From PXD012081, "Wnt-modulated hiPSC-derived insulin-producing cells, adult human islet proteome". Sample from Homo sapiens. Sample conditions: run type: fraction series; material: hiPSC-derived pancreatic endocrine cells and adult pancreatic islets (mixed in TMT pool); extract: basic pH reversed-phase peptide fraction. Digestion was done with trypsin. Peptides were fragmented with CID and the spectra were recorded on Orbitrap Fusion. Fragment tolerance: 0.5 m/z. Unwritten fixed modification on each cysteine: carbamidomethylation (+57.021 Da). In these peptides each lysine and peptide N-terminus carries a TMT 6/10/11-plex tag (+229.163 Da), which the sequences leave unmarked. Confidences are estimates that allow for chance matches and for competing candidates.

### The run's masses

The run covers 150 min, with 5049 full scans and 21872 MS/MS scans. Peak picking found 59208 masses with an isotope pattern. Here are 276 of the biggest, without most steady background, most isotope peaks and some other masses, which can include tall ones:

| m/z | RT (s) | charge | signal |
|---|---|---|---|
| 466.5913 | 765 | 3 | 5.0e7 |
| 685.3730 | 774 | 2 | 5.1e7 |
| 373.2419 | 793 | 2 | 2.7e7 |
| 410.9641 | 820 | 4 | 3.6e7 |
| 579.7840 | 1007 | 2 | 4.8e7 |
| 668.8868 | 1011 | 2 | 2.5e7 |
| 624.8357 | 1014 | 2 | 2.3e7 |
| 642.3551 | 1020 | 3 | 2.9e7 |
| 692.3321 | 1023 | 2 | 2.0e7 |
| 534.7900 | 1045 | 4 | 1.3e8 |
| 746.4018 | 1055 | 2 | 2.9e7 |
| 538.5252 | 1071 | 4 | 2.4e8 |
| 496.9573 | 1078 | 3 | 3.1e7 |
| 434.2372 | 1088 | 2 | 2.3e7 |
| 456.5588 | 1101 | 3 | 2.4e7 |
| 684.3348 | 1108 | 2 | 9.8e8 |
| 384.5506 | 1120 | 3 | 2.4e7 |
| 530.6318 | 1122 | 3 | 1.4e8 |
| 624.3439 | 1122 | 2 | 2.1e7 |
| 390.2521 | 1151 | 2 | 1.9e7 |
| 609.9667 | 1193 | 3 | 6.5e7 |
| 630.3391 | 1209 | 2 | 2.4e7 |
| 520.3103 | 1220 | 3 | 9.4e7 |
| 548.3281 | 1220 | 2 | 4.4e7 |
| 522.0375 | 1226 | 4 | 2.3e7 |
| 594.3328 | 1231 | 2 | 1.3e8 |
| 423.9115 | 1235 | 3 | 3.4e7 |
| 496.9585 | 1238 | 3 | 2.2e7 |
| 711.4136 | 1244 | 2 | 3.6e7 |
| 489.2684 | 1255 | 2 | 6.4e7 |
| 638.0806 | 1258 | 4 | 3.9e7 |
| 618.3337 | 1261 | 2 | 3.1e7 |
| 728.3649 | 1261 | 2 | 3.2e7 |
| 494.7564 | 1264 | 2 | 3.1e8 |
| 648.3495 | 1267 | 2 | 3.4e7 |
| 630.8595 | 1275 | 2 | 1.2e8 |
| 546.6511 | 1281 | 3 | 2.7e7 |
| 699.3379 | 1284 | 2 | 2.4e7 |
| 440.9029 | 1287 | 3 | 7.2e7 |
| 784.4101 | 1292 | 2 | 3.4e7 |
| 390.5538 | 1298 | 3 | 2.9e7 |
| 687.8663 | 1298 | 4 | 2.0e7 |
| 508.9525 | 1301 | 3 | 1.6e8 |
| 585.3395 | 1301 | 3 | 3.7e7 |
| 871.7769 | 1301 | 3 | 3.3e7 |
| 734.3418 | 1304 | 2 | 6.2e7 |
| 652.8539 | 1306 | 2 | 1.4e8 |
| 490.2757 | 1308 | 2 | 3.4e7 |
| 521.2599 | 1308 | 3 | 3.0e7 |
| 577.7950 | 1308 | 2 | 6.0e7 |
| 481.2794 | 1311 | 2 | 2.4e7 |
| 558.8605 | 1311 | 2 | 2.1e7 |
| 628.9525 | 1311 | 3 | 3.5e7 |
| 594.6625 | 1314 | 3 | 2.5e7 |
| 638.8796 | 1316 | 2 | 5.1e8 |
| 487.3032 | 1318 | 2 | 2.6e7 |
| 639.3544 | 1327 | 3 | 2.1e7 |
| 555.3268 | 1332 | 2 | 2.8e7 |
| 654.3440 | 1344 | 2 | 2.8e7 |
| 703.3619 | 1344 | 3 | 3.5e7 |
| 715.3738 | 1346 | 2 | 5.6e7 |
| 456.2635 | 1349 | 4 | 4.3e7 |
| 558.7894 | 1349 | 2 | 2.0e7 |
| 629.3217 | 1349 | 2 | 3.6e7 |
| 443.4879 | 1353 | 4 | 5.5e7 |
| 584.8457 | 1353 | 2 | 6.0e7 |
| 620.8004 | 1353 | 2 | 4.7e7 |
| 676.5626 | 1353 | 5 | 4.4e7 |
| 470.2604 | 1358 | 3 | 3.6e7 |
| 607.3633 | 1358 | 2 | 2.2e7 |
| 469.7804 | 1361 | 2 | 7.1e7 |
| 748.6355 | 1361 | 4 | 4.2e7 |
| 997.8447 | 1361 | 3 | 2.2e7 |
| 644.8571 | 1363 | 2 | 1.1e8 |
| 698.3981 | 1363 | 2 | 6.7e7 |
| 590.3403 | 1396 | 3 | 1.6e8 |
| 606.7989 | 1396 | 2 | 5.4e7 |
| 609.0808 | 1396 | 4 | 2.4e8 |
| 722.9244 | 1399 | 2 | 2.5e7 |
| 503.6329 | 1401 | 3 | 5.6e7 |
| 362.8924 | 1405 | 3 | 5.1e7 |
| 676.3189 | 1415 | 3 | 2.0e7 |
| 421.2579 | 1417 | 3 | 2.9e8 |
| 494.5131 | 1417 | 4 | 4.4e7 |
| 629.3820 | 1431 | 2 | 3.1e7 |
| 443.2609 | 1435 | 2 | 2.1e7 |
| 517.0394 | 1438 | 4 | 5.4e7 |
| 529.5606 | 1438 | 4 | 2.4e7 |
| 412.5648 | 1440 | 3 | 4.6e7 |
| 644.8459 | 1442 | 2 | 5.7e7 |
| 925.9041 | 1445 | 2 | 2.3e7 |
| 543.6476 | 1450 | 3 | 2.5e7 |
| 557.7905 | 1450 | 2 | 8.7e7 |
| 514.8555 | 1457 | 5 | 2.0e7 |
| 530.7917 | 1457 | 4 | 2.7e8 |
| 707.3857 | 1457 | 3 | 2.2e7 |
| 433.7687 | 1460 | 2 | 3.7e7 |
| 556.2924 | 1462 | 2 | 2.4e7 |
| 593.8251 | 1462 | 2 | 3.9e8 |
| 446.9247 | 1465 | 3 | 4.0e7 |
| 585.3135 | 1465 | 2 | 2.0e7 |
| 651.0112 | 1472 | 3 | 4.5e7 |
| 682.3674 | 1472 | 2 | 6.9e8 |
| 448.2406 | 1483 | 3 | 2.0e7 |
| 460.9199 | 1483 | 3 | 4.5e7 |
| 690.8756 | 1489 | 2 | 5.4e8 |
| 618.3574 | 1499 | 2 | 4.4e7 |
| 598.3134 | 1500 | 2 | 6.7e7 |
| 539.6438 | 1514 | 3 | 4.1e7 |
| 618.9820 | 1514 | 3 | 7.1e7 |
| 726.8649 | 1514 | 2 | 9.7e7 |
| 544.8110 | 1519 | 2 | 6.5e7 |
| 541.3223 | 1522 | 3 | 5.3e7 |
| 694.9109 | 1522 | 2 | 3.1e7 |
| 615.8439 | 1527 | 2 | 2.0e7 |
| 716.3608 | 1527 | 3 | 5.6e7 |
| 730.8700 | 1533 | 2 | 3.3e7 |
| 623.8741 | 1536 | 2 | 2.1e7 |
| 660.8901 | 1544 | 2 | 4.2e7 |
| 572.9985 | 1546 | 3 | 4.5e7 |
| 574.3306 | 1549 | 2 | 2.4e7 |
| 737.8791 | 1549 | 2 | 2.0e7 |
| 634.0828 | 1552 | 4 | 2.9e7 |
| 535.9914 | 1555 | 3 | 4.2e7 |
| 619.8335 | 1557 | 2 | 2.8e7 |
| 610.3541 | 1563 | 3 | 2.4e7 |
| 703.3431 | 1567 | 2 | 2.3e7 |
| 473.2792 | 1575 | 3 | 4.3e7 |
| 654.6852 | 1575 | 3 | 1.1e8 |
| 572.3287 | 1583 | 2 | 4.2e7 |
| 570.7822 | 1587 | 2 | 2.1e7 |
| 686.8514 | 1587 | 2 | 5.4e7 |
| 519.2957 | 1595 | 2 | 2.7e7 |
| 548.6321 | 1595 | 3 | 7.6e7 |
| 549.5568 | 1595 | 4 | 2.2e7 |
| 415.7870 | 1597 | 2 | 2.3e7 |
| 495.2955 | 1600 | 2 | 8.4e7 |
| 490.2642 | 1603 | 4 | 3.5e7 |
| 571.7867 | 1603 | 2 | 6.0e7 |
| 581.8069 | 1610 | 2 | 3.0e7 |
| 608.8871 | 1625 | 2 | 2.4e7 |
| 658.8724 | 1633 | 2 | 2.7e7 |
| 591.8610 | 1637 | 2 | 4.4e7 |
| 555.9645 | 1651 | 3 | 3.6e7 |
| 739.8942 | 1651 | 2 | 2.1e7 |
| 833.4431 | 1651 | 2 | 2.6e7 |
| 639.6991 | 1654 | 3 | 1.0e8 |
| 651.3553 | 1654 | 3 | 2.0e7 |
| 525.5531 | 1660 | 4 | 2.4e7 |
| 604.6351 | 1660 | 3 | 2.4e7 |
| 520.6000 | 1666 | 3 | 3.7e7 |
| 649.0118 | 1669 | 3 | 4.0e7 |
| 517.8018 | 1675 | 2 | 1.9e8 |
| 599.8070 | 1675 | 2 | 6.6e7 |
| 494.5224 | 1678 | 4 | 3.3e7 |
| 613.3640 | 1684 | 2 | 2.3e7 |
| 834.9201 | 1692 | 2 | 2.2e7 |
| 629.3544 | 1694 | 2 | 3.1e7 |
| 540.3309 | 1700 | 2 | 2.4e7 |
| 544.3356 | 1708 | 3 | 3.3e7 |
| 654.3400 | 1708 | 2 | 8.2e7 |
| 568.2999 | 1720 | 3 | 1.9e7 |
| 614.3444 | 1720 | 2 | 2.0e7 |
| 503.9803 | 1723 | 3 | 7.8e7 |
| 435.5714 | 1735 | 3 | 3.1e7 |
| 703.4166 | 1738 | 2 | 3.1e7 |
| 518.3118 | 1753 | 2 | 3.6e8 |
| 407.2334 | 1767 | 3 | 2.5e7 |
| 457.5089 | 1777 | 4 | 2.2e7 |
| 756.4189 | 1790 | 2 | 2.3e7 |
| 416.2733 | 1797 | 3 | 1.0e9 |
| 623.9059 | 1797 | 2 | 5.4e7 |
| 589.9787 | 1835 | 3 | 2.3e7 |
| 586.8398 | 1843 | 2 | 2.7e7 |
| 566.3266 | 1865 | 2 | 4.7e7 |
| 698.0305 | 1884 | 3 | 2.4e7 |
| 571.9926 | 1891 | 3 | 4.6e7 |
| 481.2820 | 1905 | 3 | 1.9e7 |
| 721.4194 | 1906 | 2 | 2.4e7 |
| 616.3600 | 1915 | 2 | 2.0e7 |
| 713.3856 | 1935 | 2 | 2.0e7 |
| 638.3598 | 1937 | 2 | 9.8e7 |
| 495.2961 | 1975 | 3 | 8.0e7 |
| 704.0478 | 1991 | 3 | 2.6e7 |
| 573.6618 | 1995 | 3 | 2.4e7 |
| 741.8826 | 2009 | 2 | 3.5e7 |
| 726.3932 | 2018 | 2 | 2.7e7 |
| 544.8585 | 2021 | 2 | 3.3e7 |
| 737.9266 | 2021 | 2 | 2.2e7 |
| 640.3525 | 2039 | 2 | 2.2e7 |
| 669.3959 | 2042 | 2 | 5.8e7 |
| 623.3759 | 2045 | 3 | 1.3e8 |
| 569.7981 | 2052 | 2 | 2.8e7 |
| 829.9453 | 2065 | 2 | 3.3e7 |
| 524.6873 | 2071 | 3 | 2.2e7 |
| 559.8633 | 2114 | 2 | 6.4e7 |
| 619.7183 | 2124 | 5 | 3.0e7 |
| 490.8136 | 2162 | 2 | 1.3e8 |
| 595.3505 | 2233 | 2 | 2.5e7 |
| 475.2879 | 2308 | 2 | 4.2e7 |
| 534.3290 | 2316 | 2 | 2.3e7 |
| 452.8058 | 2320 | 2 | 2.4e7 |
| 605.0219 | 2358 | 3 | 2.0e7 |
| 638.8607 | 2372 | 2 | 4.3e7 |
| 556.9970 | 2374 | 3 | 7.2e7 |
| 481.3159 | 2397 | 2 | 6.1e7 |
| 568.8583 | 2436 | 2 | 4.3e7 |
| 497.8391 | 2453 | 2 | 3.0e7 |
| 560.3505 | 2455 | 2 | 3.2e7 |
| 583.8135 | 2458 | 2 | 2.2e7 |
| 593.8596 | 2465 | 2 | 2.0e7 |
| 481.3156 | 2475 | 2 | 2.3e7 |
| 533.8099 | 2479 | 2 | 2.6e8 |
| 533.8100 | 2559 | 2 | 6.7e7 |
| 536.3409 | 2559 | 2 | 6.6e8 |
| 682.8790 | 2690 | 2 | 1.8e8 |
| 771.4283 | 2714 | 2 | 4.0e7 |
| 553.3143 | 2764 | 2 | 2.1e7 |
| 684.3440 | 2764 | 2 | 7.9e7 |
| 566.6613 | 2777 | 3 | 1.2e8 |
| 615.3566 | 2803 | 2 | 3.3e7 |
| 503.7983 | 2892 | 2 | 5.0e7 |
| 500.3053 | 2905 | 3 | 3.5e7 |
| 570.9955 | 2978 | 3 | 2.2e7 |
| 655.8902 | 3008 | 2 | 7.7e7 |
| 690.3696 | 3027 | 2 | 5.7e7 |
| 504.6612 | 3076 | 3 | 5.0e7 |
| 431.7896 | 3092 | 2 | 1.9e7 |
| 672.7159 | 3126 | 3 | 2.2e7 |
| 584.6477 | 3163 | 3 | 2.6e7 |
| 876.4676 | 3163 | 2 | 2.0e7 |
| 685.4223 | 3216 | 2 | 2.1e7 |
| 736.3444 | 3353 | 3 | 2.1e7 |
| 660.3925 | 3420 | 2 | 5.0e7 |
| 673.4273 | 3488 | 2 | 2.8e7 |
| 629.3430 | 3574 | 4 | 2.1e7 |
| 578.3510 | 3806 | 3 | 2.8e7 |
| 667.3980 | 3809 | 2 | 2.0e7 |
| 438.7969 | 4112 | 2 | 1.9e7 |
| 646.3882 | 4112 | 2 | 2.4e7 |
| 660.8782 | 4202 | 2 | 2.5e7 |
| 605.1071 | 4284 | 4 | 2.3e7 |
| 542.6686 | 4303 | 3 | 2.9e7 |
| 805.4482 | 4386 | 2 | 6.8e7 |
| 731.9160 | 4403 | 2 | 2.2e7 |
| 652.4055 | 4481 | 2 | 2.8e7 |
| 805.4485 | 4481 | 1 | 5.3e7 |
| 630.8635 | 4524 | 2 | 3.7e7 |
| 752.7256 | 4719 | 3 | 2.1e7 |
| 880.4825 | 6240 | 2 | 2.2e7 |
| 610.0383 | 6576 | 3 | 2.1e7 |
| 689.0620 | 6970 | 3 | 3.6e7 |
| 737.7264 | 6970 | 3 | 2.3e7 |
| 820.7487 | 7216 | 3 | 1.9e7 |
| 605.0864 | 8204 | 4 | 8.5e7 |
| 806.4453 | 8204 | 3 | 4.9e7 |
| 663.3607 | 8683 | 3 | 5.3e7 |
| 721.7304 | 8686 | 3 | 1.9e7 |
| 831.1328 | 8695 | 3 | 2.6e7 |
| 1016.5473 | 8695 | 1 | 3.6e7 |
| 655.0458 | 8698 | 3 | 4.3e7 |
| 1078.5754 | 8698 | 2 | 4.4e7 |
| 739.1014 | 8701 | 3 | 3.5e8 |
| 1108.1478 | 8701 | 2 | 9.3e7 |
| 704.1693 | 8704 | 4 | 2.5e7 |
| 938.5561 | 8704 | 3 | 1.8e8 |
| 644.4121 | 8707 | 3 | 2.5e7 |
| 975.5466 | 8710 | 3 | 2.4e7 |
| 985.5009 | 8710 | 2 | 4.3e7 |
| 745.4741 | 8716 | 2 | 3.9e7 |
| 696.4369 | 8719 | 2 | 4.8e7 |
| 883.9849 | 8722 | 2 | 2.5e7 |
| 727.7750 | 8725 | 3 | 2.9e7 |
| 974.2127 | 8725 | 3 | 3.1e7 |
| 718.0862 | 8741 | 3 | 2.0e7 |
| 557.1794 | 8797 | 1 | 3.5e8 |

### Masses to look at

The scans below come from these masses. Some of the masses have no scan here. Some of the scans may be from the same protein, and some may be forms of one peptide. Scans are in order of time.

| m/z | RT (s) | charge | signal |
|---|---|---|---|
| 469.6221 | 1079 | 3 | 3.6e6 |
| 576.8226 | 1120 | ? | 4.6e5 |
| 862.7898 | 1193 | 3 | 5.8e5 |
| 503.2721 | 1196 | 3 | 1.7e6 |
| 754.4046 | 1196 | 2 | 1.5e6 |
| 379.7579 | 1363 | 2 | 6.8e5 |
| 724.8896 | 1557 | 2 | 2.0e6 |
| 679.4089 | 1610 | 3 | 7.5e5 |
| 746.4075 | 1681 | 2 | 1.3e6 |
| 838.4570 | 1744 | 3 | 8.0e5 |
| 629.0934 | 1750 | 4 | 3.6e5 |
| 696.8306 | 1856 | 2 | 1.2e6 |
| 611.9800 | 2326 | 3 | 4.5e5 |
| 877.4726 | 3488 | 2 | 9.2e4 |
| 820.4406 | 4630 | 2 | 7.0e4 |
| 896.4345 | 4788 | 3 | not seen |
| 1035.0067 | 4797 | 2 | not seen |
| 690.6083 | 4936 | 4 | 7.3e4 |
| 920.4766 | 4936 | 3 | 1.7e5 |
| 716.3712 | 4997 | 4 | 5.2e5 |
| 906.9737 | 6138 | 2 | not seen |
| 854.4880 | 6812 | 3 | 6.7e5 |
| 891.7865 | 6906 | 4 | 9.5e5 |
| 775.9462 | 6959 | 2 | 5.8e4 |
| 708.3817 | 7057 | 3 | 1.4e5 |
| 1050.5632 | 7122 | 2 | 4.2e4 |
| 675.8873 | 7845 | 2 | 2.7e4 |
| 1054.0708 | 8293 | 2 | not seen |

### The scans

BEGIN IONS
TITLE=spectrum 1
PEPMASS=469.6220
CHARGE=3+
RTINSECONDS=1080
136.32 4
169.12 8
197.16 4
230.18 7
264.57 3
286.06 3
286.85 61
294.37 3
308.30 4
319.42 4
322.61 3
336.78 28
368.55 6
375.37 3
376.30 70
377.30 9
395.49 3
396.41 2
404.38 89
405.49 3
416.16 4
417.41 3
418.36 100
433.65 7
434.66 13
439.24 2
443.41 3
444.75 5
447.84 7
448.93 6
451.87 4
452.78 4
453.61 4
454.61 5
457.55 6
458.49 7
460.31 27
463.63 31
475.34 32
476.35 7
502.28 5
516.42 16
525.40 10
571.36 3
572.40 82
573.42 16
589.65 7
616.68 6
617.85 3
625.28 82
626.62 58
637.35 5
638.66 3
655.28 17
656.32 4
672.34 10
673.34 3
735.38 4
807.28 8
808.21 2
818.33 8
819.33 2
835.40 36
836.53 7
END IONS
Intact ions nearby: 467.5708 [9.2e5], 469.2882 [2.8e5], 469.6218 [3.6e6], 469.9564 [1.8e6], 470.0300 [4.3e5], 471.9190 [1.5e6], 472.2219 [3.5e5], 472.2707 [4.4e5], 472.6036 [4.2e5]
Peak labels: 418.36: b6(2+), 572.40: y3, 376.30: y1, 286.85: y3(2+), 835.40: b6, 475.34: y2, 463.63: prec-H2O(3+), 336.78: b5(2+), 516.42: b8(2+), 573.42: y3 isotope, 672.34: b5, 377.30: y1 isotope, 836.53: b6 isotope, 476.35: y2 isotope, 308.30: b4(2+), 735.38: y4, 673.34: b5 isotope
Best match: RAASGYPVK, probability 99%
From: Valine--tRNA ligase (VARS1, P26640)

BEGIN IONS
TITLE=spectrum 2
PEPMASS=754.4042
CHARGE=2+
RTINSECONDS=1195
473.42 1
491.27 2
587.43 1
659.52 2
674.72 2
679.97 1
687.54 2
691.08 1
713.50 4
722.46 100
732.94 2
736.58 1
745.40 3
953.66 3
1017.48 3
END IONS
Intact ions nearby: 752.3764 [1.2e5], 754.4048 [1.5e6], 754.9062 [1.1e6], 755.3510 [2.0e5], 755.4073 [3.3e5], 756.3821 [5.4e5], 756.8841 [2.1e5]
Peak labels: 745.40: prec-H2O(2+), 491.27: b2, 674.72: y5, 587.43: y4
Best match: TCPVM[+15.9949]SGGPK, probability 90%
From: MOB kinase activator 3B (MOB3B, Q86TA1)

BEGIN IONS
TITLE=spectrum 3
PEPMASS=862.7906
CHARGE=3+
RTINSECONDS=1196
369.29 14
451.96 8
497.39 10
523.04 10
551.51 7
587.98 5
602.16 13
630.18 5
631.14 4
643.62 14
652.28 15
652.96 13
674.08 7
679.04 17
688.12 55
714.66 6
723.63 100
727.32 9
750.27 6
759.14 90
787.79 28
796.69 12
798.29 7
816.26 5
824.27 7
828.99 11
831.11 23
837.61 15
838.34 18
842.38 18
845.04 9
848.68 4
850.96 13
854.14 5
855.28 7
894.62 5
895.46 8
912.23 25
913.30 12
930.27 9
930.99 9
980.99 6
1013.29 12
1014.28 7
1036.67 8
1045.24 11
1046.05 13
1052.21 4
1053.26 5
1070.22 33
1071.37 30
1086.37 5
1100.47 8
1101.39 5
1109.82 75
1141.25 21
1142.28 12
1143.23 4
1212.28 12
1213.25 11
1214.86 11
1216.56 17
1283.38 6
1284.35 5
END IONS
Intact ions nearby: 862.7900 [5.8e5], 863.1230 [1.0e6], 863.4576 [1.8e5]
Peak labels: 723.63: b11(2+), 759.14: b12(2+), 1109.82: b20(2+), 688.12: b10(2+), 1070.22: y11, 787.79: b13(2+), 912.23: y9, 1141.25: y12, 652.28: b9(2+), 837.61: b14(2+), 913.30: y9 isotope, 1212.28: y13, 1013.29: y10, 1142.28: y12 isotope, 1045.24: b19(2+), 1213.25: y13 isotope, 727.32: y6, 930.27: b17(2+), 1100.47: b20-H2O(2+), 1014.28: y10 isotope, 855.28: y8, 980.99: b18(2+), 1283.38: y14, 1284.35: y14 isotope, 894.62: b16(2+), 1053.26: y11-NH3, 1052.21: y11-H2O
Best match: GEKEAAGTTAAAGTGGATEQPPR, probability 99%
From: U4/U6.U5 tri-snRNP-associated protein 1 (SART1, O43290)

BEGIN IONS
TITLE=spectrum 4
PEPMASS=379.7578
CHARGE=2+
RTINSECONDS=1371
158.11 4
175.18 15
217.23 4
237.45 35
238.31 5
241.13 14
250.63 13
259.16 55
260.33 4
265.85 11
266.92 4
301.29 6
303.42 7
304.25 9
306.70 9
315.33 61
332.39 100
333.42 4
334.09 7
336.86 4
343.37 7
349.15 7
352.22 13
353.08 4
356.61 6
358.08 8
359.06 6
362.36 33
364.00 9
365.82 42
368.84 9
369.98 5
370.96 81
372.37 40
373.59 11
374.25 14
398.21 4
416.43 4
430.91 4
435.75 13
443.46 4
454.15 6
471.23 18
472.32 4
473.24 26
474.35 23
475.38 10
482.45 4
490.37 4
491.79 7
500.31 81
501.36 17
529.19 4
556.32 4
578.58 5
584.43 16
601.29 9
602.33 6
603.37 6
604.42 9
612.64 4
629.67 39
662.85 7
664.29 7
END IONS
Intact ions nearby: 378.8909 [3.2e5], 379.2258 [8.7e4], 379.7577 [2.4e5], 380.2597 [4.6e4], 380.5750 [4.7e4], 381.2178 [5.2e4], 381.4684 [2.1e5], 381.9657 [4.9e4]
Peak labels: none
Best match: unknown

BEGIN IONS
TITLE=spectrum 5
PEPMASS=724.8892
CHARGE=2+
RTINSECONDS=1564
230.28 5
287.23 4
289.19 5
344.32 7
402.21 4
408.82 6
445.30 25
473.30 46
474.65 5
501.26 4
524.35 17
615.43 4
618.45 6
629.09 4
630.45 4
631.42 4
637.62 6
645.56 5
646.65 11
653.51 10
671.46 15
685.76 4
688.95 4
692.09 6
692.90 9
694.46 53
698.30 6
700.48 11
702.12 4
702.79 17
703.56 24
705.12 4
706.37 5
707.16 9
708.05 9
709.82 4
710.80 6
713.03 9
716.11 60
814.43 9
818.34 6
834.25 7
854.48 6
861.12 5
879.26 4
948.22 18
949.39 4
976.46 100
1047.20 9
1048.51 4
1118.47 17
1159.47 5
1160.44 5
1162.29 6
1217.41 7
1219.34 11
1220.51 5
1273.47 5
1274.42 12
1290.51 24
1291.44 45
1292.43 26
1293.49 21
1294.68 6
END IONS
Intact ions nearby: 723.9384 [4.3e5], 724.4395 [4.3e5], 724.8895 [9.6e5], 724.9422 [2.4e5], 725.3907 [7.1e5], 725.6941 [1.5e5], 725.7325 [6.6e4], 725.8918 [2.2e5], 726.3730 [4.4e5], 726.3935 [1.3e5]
Peak labels: 976.46: y9, 716.11: prec-H2O(2+), 473.30: b3, 445.30: a3, 948.22: b7, 1118.47: b9, 671.46: b5, 1274.42: b11, 1047.20: b8, 1217.41: b10, 834.25: b6, 344.32: b2, 402.21: y4, 949.39: b7 isotope, 615.43: y6, 879.26: y8, 287.23: b1, 501.26: y5
Best match: GGEPTYNVAVGR, probability 99%
From: Isoform IIb of Profilin-2 (PFN2, P35080-2) (or a close relative)

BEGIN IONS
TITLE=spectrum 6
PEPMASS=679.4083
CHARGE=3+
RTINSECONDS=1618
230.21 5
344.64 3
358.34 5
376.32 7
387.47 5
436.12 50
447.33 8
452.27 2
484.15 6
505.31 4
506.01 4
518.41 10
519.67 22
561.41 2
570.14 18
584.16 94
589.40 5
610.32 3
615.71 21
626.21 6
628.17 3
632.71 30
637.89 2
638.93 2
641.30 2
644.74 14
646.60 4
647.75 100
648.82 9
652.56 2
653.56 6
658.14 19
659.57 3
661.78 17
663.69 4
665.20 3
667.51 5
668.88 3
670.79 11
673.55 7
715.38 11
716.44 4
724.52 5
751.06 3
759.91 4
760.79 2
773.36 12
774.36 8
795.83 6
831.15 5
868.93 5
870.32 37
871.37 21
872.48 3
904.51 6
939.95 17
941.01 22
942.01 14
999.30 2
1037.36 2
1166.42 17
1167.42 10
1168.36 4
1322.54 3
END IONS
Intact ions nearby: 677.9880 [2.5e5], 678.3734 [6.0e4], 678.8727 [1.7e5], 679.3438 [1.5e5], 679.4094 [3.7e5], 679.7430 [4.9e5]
Peak labels: 584.16: b8(2+), 436.12: y7(2+), 870.32: y7, 632.71: b9(2+), 519.67: b7(2+), 871.37: y7 isotope, 661.78: y12(2+), 1166.42: b8, 773.36: y6, 715.38: b3, 1167.42: b8 isotope, 518.41: y3, 447.33: y2, 774.36: y6 isotope, 376.32: y1, 589.40: y4, 724.52: b11(2+), 716.44: b3 isotope, 759.91: b12(2+)
Best match: AGKPPGAEPPSAAAK, probability 99%
From: Microtubule cross-linking factor 1 (MTCL1, Q9Y4B5)

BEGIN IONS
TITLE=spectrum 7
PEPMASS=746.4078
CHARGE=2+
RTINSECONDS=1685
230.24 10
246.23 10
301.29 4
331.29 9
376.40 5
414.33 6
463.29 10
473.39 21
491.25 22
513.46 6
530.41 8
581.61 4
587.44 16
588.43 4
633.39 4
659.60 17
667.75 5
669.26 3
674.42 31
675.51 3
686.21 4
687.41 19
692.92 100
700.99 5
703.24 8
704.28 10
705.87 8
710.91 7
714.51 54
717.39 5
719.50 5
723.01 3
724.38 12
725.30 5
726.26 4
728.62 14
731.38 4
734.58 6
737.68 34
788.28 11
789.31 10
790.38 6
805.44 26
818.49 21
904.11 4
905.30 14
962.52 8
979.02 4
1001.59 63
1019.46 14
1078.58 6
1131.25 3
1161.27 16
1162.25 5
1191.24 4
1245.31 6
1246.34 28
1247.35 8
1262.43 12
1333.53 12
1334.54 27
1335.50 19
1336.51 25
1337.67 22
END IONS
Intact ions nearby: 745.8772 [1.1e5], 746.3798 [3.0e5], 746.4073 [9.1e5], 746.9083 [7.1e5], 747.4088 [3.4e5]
Relative to scan 2, this peptide measures about 15.99 Da lighter. Shared peaks include scan 2's b2, y4 and y5.
Peak labels: 1001.59: y8, 737.68: prec-H2O(2+), 674.42: y5, 805.44: y6, 491.25: b2, 818.49: b5, 473.39: y2, 687.41: b4, 587.44: y4, 1019.46: b8, 463.29: a2, 331.29: b1, 962.52: b7, 530.41: y3, 513.46: y3-NH3, 376.40: y1, 669.26: b4-H2O, 675.51: y5 isotope
Best match: TCPVMSGGPK, probability 99%
From: MOB kinase activator 3B (MOB3B, Q86TA1)

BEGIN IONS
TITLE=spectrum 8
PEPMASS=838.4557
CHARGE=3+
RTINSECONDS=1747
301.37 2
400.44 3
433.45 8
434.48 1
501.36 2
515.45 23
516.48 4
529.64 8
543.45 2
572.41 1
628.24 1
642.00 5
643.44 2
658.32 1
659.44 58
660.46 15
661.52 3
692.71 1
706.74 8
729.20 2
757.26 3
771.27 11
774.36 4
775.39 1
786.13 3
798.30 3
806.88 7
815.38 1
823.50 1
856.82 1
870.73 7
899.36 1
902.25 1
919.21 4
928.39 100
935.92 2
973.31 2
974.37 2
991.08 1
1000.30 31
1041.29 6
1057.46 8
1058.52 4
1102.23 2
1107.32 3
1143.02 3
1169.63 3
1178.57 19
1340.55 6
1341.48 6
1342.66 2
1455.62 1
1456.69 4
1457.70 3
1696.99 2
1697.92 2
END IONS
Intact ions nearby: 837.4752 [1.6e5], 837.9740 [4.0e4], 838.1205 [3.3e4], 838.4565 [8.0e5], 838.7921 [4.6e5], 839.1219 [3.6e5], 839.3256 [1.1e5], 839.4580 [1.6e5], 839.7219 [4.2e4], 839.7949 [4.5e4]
Peak labels: 928.39: b15(2+), 659.44: y4, 1000.30: y16(2+), 515.45: b3, 660.46: y4 isotope, 771.27: b12(2+), 706.74: b11(2+), 529.64: b7(2+), 433.45: y2, 870.73: b14(2+), 1041.29: b17(2+), 642.00: b10(2+), 1456.69: y12, 516.48: b3 isotope, 919.21: b15-H2O(2+), 774.36: y5, 1457.70: y12 isotope, 757.26: y5-NH3, 1107.32: y18(2+), 400.44: b2, 301.37: b1, 775.39: y5 isotope, 434.48: y2 isotope
Best match: AVDGAGKPGAEEAQDPEGK, probability 99%
From: Chromogranin-A (CHGA, P10645)

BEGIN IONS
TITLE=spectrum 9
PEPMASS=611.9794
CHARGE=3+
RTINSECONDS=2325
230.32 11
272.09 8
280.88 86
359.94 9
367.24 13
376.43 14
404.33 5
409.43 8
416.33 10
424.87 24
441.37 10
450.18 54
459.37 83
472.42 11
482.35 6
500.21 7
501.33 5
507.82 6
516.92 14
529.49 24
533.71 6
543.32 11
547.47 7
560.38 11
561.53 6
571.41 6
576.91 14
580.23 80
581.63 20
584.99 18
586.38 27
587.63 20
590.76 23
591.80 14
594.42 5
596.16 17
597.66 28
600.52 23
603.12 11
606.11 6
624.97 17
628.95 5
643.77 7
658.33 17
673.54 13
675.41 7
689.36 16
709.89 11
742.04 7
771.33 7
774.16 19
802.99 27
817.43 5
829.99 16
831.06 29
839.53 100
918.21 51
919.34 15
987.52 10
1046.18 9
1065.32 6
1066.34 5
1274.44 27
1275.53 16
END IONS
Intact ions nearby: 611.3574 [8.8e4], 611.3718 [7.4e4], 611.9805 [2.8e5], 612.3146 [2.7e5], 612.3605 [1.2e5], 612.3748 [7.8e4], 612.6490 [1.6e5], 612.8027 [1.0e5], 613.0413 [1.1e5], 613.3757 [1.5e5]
Peak labels: 280.88: y5(2+), 580.23: b7(2+), 918.21: b5, 1274.44: b8, 689.36: b3, 1275.53: b8 isotope, 919.34: b5 isotope, 673.54: b9(2+), 560.38: y5, 709.89: y12(2+), 1046.18: b6, 675.41: y6, 771.33: y7-NH3, 571.41: b7-H2O(2+), 606.11: prec-H2O(3+), 628.95: b8-H2O(2+)
Best match: WLCNDQIDAGTRR, probability 99%
From: Protein unc-45 homolog A (UNC45A, Q9H3U1)

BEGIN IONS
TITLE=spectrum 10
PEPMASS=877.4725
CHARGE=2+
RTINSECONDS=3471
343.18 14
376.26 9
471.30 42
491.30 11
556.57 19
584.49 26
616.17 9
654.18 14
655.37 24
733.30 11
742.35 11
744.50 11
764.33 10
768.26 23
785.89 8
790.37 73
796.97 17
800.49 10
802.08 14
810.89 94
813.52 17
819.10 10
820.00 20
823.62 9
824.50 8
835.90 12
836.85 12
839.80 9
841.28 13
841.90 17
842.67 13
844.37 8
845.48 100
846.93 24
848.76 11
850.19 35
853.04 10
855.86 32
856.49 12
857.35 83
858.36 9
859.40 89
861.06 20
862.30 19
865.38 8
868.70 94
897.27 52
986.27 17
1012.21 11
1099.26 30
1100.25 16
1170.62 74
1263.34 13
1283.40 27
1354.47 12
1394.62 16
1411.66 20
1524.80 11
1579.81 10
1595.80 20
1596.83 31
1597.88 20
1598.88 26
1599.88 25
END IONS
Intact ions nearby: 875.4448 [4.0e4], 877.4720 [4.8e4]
Peak labels: 810.89: b10(2+), 868.70: prec-H2O(2+), 857.35: b6, 1170.62: y8, 897.27: y5, 471.30: b2, 1099.26: y7, 1283.40: y9, 584.49: b3, 655.37: b4, 768.26: y4, 1411.66: y10, 986.27: b7, 1394.62: y10-NH3, 1100.25: y7 isotope, 343.18: b1, 654.18: y3, 742.35: b5, 491.30: y2, 1012.21: y6, 858.36: b6 isotope
Best match: LQIASDENYKD, probability 99%
From: Spectrin alpha chain, non-erythrocytic 1 (SPTAN1, Q13813)

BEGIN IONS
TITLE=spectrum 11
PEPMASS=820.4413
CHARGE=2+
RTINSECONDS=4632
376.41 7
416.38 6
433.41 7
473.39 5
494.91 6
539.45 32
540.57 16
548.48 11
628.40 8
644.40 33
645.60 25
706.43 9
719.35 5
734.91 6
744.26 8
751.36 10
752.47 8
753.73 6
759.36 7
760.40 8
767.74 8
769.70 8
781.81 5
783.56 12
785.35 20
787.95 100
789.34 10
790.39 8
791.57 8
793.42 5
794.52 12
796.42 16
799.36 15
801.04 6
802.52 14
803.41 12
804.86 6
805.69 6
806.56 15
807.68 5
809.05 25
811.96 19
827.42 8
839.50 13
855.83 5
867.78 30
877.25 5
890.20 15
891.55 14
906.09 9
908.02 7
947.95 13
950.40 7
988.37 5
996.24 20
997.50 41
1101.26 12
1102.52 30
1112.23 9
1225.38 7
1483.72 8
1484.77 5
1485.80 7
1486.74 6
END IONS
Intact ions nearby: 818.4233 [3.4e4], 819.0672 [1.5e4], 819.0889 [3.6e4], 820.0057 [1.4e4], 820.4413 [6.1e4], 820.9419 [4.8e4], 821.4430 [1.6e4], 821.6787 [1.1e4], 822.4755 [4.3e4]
Peak labels: 644.40: b3, 539.45: y2, 802.52: b5, 751.36: y4, 376.41: y1, 416.38: b1
Best match: WLDGTSPDYK, probability 90%
From: Collectin-12 (COLEC12, Q5KU26)

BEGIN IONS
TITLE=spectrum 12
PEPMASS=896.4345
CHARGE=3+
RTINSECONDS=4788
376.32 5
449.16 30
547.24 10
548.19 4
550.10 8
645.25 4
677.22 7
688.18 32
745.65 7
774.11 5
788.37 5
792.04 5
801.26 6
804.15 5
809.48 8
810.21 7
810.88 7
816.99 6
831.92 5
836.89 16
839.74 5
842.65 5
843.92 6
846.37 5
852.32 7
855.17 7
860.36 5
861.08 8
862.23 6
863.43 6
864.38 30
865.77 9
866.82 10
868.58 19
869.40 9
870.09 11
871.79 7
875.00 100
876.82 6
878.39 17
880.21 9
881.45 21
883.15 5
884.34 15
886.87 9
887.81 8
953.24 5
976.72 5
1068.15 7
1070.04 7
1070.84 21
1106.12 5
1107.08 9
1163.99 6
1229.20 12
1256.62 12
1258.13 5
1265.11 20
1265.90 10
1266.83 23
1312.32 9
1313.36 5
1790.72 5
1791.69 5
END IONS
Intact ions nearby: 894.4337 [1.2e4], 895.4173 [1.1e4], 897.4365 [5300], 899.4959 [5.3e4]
Peak labels: 688.18: y7(2+), 449.16: y3(2+), 1070.84: y14(2+), 547.24: b3, 886.87: b14-H2O(2+), 1312.32: b10, 550.10: y5(2+), 810.21: y9(2+), 745.65: y8(2+), 1313.36: b10 isotope, 953.24: b7, 376.32: y1, 1791.69: b14 isotope, 976.72: y12(2+), 1790.72: b14, 548.19: b3 isotope
Best match: MADTSSMDEDFESDYKK with an M+1 precursor, probability 99%
From: Ubiquitin carboxyl-terminal hydrolase 32 (USP32, Q8NFA0)

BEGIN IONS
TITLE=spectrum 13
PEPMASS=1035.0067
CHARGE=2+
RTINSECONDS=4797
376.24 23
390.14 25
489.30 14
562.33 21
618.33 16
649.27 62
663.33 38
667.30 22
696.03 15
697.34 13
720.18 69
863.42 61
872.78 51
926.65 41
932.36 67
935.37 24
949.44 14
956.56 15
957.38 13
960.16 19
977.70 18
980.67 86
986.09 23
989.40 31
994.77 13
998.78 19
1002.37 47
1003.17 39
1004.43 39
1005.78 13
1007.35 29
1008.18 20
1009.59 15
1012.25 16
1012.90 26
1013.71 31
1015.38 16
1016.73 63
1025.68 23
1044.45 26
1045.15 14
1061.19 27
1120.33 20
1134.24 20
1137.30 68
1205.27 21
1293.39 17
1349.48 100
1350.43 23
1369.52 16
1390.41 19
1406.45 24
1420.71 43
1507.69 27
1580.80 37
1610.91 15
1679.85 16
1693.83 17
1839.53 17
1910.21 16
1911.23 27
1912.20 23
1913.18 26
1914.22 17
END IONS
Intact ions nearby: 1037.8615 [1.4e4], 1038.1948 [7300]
Peak labels: 1349.48: y9, 720.18: b4, 1137.30: y7, 932.36: b6, 649.27: b3, 1420.71: y10, 663.33: y3, 1580.80: y11, 1507.69: b11, 390.14: b1, 1406.45: b10, 376.24: y1, 1350.43: y9 isotope, 562.33: y2, 977.70: y6, 1693.83: b12, 1293.39: b9, 1679.85: y12, 489.30: b2
Best match: CVCAPDCSNITWK, probability 99%
From: Follistatin (FST, P19883)

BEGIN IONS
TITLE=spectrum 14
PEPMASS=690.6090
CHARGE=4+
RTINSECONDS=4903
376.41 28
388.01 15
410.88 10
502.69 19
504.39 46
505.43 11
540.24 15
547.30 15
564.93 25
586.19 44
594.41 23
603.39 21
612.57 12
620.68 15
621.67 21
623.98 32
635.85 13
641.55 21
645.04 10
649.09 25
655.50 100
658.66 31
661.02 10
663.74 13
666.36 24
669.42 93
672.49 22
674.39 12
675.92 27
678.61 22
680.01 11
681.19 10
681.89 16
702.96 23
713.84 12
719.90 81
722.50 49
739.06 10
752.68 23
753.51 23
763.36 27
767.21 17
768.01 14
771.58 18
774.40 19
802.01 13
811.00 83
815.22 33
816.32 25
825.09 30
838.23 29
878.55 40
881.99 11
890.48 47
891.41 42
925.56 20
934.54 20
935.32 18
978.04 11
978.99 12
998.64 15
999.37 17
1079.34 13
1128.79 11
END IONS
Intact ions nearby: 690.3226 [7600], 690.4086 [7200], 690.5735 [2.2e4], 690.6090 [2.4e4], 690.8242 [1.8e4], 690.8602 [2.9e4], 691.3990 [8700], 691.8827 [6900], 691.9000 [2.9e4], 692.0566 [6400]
Peak labels: 504.39: y2, 878.55: b11(2+), 825.09: y10(2+), 838.23: b5, 376.41: y1, 763.36: y4, 603.39: y3, 1079.34: b14(2+), 1128.79: b15(2+), 505.43: y2 isotope, 739.06: y8(2+)
Best match: CM[+15.9949]TTVSWDGDKLQCVQK, probability 99%
From: Retinol-binding protein 1 (RBP1, P09455)

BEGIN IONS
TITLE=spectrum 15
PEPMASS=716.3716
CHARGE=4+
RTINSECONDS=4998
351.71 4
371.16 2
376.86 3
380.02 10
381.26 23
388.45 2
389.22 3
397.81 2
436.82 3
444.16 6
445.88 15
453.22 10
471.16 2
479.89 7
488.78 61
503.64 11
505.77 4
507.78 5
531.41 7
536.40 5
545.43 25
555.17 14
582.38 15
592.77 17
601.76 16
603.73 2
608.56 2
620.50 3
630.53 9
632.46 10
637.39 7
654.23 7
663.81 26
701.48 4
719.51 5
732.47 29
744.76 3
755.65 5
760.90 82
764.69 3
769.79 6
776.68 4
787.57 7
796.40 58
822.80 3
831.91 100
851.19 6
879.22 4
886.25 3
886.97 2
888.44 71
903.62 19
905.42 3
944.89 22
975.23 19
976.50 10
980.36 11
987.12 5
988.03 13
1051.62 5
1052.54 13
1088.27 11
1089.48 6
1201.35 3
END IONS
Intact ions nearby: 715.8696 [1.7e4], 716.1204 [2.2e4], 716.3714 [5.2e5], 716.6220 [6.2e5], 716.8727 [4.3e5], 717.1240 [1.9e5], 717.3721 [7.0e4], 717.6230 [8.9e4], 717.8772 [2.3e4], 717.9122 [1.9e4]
Peak labels: 831.91: y13(2+), 888.44: y14(2+), 796.40: y12(2+), 663.81: y9(2+) or b12-H2O(2+), 944.89: y15(2+), 592.77: y14(3+), 980.36: y16(2+), 632.46: b4, 851.19: b15(2+), 769.79: b14(2+), 719.51: b5, 776.68: b6, 388.45: b2
Best match: SADESGQALLAAGHYASDEVREK, probability 98%
From: Spectrin alpha chain, non-erythrocytic 1 (SPTAN1, Q13813)

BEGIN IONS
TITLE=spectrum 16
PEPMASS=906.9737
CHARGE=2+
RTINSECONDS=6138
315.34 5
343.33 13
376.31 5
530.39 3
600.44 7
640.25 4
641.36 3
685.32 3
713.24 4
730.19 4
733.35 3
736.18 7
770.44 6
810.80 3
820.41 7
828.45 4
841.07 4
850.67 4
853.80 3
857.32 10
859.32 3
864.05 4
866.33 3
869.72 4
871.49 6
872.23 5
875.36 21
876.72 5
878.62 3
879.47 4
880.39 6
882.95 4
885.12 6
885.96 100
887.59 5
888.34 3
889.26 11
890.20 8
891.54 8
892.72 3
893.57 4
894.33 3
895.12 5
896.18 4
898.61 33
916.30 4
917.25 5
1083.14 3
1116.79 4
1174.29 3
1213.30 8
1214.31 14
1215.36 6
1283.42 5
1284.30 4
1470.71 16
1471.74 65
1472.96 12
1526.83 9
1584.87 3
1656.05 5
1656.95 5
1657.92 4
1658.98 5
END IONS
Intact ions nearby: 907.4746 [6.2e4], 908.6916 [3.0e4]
Peak labels: 1470.71: y13, 343.33: b1, 1213.30: y11, 600.44: b3, 315.34: a1, 879.47: b6-H2O, 530.39: y4
Best match: LPCPAEGEAELELR, probability 99%
From: [F-actin]-monooxygenase MICAL3 (MICAL3, Q7RTP6)

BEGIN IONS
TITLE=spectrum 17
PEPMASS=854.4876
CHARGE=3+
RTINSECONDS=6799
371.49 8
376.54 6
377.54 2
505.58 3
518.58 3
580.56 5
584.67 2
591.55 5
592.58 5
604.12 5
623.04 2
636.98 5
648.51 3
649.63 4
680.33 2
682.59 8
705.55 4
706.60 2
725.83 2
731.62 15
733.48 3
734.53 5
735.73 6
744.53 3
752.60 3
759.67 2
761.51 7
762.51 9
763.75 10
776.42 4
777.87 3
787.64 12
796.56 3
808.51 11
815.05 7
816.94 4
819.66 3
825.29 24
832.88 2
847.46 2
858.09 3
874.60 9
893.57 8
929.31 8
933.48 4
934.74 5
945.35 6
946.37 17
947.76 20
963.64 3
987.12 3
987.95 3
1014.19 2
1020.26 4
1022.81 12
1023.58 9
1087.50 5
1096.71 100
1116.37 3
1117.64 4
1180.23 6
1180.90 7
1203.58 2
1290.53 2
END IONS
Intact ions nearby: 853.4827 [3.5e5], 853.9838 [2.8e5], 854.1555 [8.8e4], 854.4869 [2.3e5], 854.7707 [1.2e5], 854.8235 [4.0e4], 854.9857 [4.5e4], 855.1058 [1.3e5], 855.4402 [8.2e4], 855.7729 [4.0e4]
Peak labels: 946.37: y7, 808.51: b12(2+), 874.60: y14-H2O(2+), 893.57: b14(2+), 815.05: y13(2+), 933.48: b6, 776.42: y5, 705.55: y4, 744.53: b11(2+), 796.56: b5, 858.09: b13(2+), 706.60: y4 isotope, 847.46: y6, 680.33: b10(2+)
Best match: LIQPDHPQ[+0.9840]ISQQVAASLEK, probability 70%; LIQPDHPQISQ[+0.9840]QVAASLEK, probability 15%; LIQPDHPQISQQ[+0.9840]VAASLEK, probability 5%
From: Probable E3 ubiquitin-protein ligase HERC4 (HERC4, Q5GLZ8)

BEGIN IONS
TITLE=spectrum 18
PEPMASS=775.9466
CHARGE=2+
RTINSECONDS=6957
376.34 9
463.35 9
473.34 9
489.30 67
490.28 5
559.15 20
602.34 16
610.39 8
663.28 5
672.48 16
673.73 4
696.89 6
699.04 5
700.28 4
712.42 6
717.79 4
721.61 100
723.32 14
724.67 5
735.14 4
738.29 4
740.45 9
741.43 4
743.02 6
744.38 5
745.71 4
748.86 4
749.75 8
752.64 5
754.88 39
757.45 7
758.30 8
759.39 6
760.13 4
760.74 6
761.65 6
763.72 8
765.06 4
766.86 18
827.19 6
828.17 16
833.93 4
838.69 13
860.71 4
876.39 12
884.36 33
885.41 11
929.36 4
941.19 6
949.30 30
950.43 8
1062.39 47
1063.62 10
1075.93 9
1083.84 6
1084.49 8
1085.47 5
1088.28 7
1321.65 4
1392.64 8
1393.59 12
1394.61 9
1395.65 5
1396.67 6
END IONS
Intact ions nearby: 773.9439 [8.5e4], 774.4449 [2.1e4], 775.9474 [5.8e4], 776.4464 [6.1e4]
Peak labels: 489.30: b3, 1062.39: y7, 949.30: y6, 766.86: prec-H2O(2+), 602.34: b4, 828.17: b6, 723.32: y4, 376.34: y1, 463.35: y2, 610.39: y3, 950.43: y6 isotope, 490.28: b3 isotope
Best match: GSDLPELFSK, probability 99%
From: Protein bicaudal C homolog 1 (BICC1, Q9H694)

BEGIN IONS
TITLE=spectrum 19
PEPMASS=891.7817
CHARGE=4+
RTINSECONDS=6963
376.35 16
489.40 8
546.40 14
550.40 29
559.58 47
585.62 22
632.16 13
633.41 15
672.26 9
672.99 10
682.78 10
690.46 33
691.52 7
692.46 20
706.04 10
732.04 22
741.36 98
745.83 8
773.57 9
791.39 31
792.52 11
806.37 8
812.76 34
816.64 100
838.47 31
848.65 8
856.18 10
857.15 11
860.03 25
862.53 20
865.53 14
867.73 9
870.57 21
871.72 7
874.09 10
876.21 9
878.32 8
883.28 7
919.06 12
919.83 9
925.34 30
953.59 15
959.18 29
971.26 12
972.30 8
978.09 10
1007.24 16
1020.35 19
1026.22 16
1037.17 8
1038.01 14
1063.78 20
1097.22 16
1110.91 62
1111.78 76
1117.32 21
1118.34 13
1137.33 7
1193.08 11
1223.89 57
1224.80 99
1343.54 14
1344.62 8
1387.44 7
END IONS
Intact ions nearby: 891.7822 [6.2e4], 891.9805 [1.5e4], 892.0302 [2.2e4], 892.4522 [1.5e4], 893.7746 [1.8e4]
Peak labels: 816.64: b17(3+), 741.36: b15(3+), 1110.91: b15(2+), 559.58: y10(2+), 812.76: b9(2+), 690.46: y5, 791.39: y6, 925.34: b11(2+) or b21(3+), 959.18: b22(3+), 585.62: b7(2+), 862.53: y7, 1063.78: b26(3+), 376.35: y1, 1026.22: b25(3+), 633.41: y4, 953.59: b12(2+), 1038.01: b14(2+), 1343.54: y12 or b20-NH3(2+), 546.40: y3, 971.26: y18(2+), 792.52: y6 isotope, 978.09: b23(3+), 672.26: y12(2+) or y5-H2O, 745.83: y13(2+), 489.40: y2, 1387.44: b21(2+), 691.52: y5 isotope
Best match: STKPLLAPKPQGPAFPEPGTATGSGIK, probability 99%
From: Docking protein 1 (DOK1, Q99704)

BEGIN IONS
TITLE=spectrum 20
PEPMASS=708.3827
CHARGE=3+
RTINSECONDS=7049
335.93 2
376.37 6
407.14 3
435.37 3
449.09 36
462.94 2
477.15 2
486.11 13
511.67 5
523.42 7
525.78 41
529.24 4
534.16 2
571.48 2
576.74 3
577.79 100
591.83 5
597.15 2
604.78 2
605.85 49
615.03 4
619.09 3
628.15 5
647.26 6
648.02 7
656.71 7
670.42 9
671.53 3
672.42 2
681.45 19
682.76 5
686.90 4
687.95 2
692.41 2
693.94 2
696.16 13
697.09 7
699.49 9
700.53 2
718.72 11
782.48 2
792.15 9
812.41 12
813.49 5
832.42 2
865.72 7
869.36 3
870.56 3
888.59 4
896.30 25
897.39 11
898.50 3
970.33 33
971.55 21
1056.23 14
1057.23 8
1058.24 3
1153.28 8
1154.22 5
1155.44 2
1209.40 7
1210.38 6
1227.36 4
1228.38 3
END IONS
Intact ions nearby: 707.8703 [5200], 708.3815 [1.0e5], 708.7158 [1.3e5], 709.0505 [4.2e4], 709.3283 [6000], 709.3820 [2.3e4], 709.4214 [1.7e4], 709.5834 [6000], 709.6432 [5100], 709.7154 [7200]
Peak labels: 525.78: b8-H2O(2+) or b8-NH3(2+), 449.09: y5(2+), 970.33: b7, 896.30: y5, 681.45: b4-H2O, 1056.23: y6, 486.11: b7(2+), 812.41: b5, 897.39: y5 isotope, 718.72: b11-H2O(2+) or b11-NH3(2+), 699.49: b4, 670.42: y3, 1057.23: y6 isotope, 813.49: b5 isotope, 869.36: b6, 671.53: y3 isotope, 534.16: b8(2+), 700.53: b4 isotope
Best match: VIEQLGTPCPEFM[+15.9949]K, probability 99%
From: Mitogen-activated protein kinase 8 (MAPK8, P45983) (or a close relative)

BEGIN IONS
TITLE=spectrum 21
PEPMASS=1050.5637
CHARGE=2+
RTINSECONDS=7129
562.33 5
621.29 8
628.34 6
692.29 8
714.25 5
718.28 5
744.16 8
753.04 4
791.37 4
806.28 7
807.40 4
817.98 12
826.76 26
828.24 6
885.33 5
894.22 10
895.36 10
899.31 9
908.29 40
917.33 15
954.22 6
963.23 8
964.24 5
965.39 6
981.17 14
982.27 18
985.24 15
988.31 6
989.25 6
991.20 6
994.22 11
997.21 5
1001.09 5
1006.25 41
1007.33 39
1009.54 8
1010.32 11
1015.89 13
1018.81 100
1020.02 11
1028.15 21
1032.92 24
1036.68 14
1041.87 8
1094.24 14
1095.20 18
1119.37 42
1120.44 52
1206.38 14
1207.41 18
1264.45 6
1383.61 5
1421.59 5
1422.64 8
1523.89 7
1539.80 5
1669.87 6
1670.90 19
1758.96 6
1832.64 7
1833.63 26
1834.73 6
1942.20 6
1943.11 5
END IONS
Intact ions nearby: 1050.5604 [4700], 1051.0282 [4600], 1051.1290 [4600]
Peak labels: 1010.32: y6, 1041.87: prec-H2O(2+), 1422.64: b12-NH3, 718.28: y4, 1421.59: b12-H2O, 562.33: y2
Best match: LGGGQYGEVYEGVWK, probability 65%
From: Tyrosine-protein kinase ABL1 (ABL1, P00519), if the peptide is right

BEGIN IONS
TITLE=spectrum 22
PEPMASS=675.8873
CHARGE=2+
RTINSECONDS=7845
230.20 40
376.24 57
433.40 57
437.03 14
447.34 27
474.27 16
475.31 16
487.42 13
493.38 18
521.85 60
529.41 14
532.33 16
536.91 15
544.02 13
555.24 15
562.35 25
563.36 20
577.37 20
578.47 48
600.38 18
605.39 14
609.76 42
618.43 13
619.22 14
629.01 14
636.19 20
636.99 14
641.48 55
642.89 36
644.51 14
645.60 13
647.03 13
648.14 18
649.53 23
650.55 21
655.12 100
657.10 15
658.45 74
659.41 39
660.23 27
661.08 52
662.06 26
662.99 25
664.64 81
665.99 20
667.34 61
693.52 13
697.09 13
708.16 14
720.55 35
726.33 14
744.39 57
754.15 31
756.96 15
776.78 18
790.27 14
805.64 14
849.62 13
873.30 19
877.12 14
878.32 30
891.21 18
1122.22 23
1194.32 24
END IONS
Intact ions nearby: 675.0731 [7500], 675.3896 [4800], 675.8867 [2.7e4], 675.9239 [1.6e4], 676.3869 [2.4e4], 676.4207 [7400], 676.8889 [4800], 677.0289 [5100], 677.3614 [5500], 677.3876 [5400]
Peak labels: none
Best match: no confident match

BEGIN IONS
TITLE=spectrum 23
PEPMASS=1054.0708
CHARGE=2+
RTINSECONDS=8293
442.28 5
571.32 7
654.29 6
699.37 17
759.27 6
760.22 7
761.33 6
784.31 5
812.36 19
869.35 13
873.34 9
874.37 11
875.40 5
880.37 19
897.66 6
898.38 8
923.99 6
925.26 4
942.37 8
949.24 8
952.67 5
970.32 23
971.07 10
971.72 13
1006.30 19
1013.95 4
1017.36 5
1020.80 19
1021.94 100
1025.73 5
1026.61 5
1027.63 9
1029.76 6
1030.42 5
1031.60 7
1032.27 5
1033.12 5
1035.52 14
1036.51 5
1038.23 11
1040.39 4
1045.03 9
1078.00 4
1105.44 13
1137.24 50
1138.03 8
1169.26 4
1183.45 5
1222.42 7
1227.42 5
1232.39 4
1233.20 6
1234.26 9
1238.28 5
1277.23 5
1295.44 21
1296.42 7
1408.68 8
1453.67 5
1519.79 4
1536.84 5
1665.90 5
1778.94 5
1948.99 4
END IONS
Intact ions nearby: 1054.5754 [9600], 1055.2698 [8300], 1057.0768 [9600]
Relative to scan 20, the neutral mass is about 16.00 Da lighter. Shared peaks include that scan's b4, b5, b6 and b7. Shifted by that mass: scan 20's y3 to 654.29, y5 to 880.37, y6 to 1040.39.
Peak labels: 1137.24: y7, 970.32: b7, 1295.44: y9, 812.36: b5, 880.37: y5, 699.37: b4, 869.35: b6, 1045.03: prec-H2O(2+), 1408.68: y10, 942.37: a7, 571.32: b3, 1296.42: y9 isotope, 654.29: y3, 1778.94: y13, 1536.84: y11, 1665.90: y12, 1227.42: b9, 784.31: a5, 1453.67: b11, 442.28: b2, 1040.39: y6
Best match: VIEQLGTPCPEFMK, probability 99%
From: Mitogen-activated protein kinase 8 (MAPK8, P45983) (or a close relative)

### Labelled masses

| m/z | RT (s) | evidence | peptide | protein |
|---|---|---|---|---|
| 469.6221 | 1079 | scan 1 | RAASGYPVK | VARS1 |
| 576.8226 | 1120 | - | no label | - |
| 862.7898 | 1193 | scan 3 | GEKEAAGTTAAAGTGGATEQPPR | SART1 |
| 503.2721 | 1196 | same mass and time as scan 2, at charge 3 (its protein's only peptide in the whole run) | TCPVM[+15.9949]SGGPK | MOB3B (rests on one peptide) |
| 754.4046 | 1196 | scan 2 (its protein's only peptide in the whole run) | TCPVM[+15.9949]SGGPK | MOB3B (rests on one peptide) |
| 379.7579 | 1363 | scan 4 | no label | - |
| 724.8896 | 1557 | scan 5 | GGEPTYNVAVGR | PFN2 (or a close relative) |
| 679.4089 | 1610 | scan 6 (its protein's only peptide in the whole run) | AGKPPGAEPPSAAAK | MTCL1 (rests on one peptide) |
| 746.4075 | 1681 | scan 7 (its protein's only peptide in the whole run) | TCPVMSGGPK | MOB3B (rests on one peptide) |
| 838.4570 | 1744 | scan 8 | AVDGAGKPGAEEAQDPEGK | CHGA |
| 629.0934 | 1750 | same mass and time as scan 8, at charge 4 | AVDGAGKPGAEEAQDPEGK | CHGA |
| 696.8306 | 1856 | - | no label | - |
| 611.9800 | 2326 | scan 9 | WLCNDQIDAGTRR | UNC45A |
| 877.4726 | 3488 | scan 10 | LQIASDENYKD | SPTAN1 |
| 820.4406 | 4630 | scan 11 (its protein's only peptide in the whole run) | WLDGTSPDYK | COLEC12 (rests on one peptide) |
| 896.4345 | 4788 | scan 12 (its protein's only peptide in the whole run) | MADTSSMDEDFESDYKK with an M+1 precursor | USP32 (rests on one peptide) |
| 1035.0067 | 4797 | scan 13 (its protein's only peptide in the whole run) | CVCAPDCSNITWK | FST (rests on one peptide) |
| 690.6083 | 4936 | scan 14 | CM[+15.9949]TTVSWDGDKLQCVQK | RBP1 |
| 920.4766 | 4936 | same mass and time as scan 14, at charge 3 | CM[+15.9949]TTVSWDGDKLQCVQK | RBP1 |
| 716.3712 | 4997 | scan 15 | SADESGQALLAAGHYASDEVREK | SPTAN1 |
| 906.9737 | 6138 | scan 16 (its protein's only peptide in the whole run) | LPCPAEGEAELELR | MICAL3 (rests on one peptide) |
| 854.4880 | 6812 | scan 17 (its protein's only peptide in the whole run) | LIQPDHPQ[+0.9840]ISQQVAASLEK (site uncertain) | HERC4 (rests on one peptide) |
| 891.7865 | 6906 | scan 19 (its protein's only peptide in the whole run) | STKPLLAPKPQGPAFPEPGTATGSGIK | DOK1 (rests on one peptide) |
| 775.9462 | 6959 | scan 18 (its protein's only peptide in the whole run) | GSDLPELFSK | BICC1 (rests on one peptide) |
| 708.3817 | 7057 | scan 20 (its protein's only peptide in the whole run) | VIEQLGTPCPEFM[+15.9949]K | MAPK8 (or a close relative) (rests on one peptide) |
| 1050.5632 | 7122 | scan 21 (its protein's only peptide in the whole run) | LGGGQYGEVYEGVWK (uncertain) | ABL1, if the peptide is right (rests on one peptide) |
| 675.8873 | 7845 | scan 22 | no label | - |
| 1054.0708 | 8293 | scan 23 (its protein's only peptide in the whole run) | VIEQLGTPCPEFMK | MAPK8 (or a close relative) (rests on one peptide) |

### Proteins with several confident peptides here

- Scans 10 and 15: 2 peptides of Spectrin alpha chain, non-erythrocytic 1 (SPTAN1, Q13813). These scans cover residues 64-74 and 419-441 of its 2472 residues.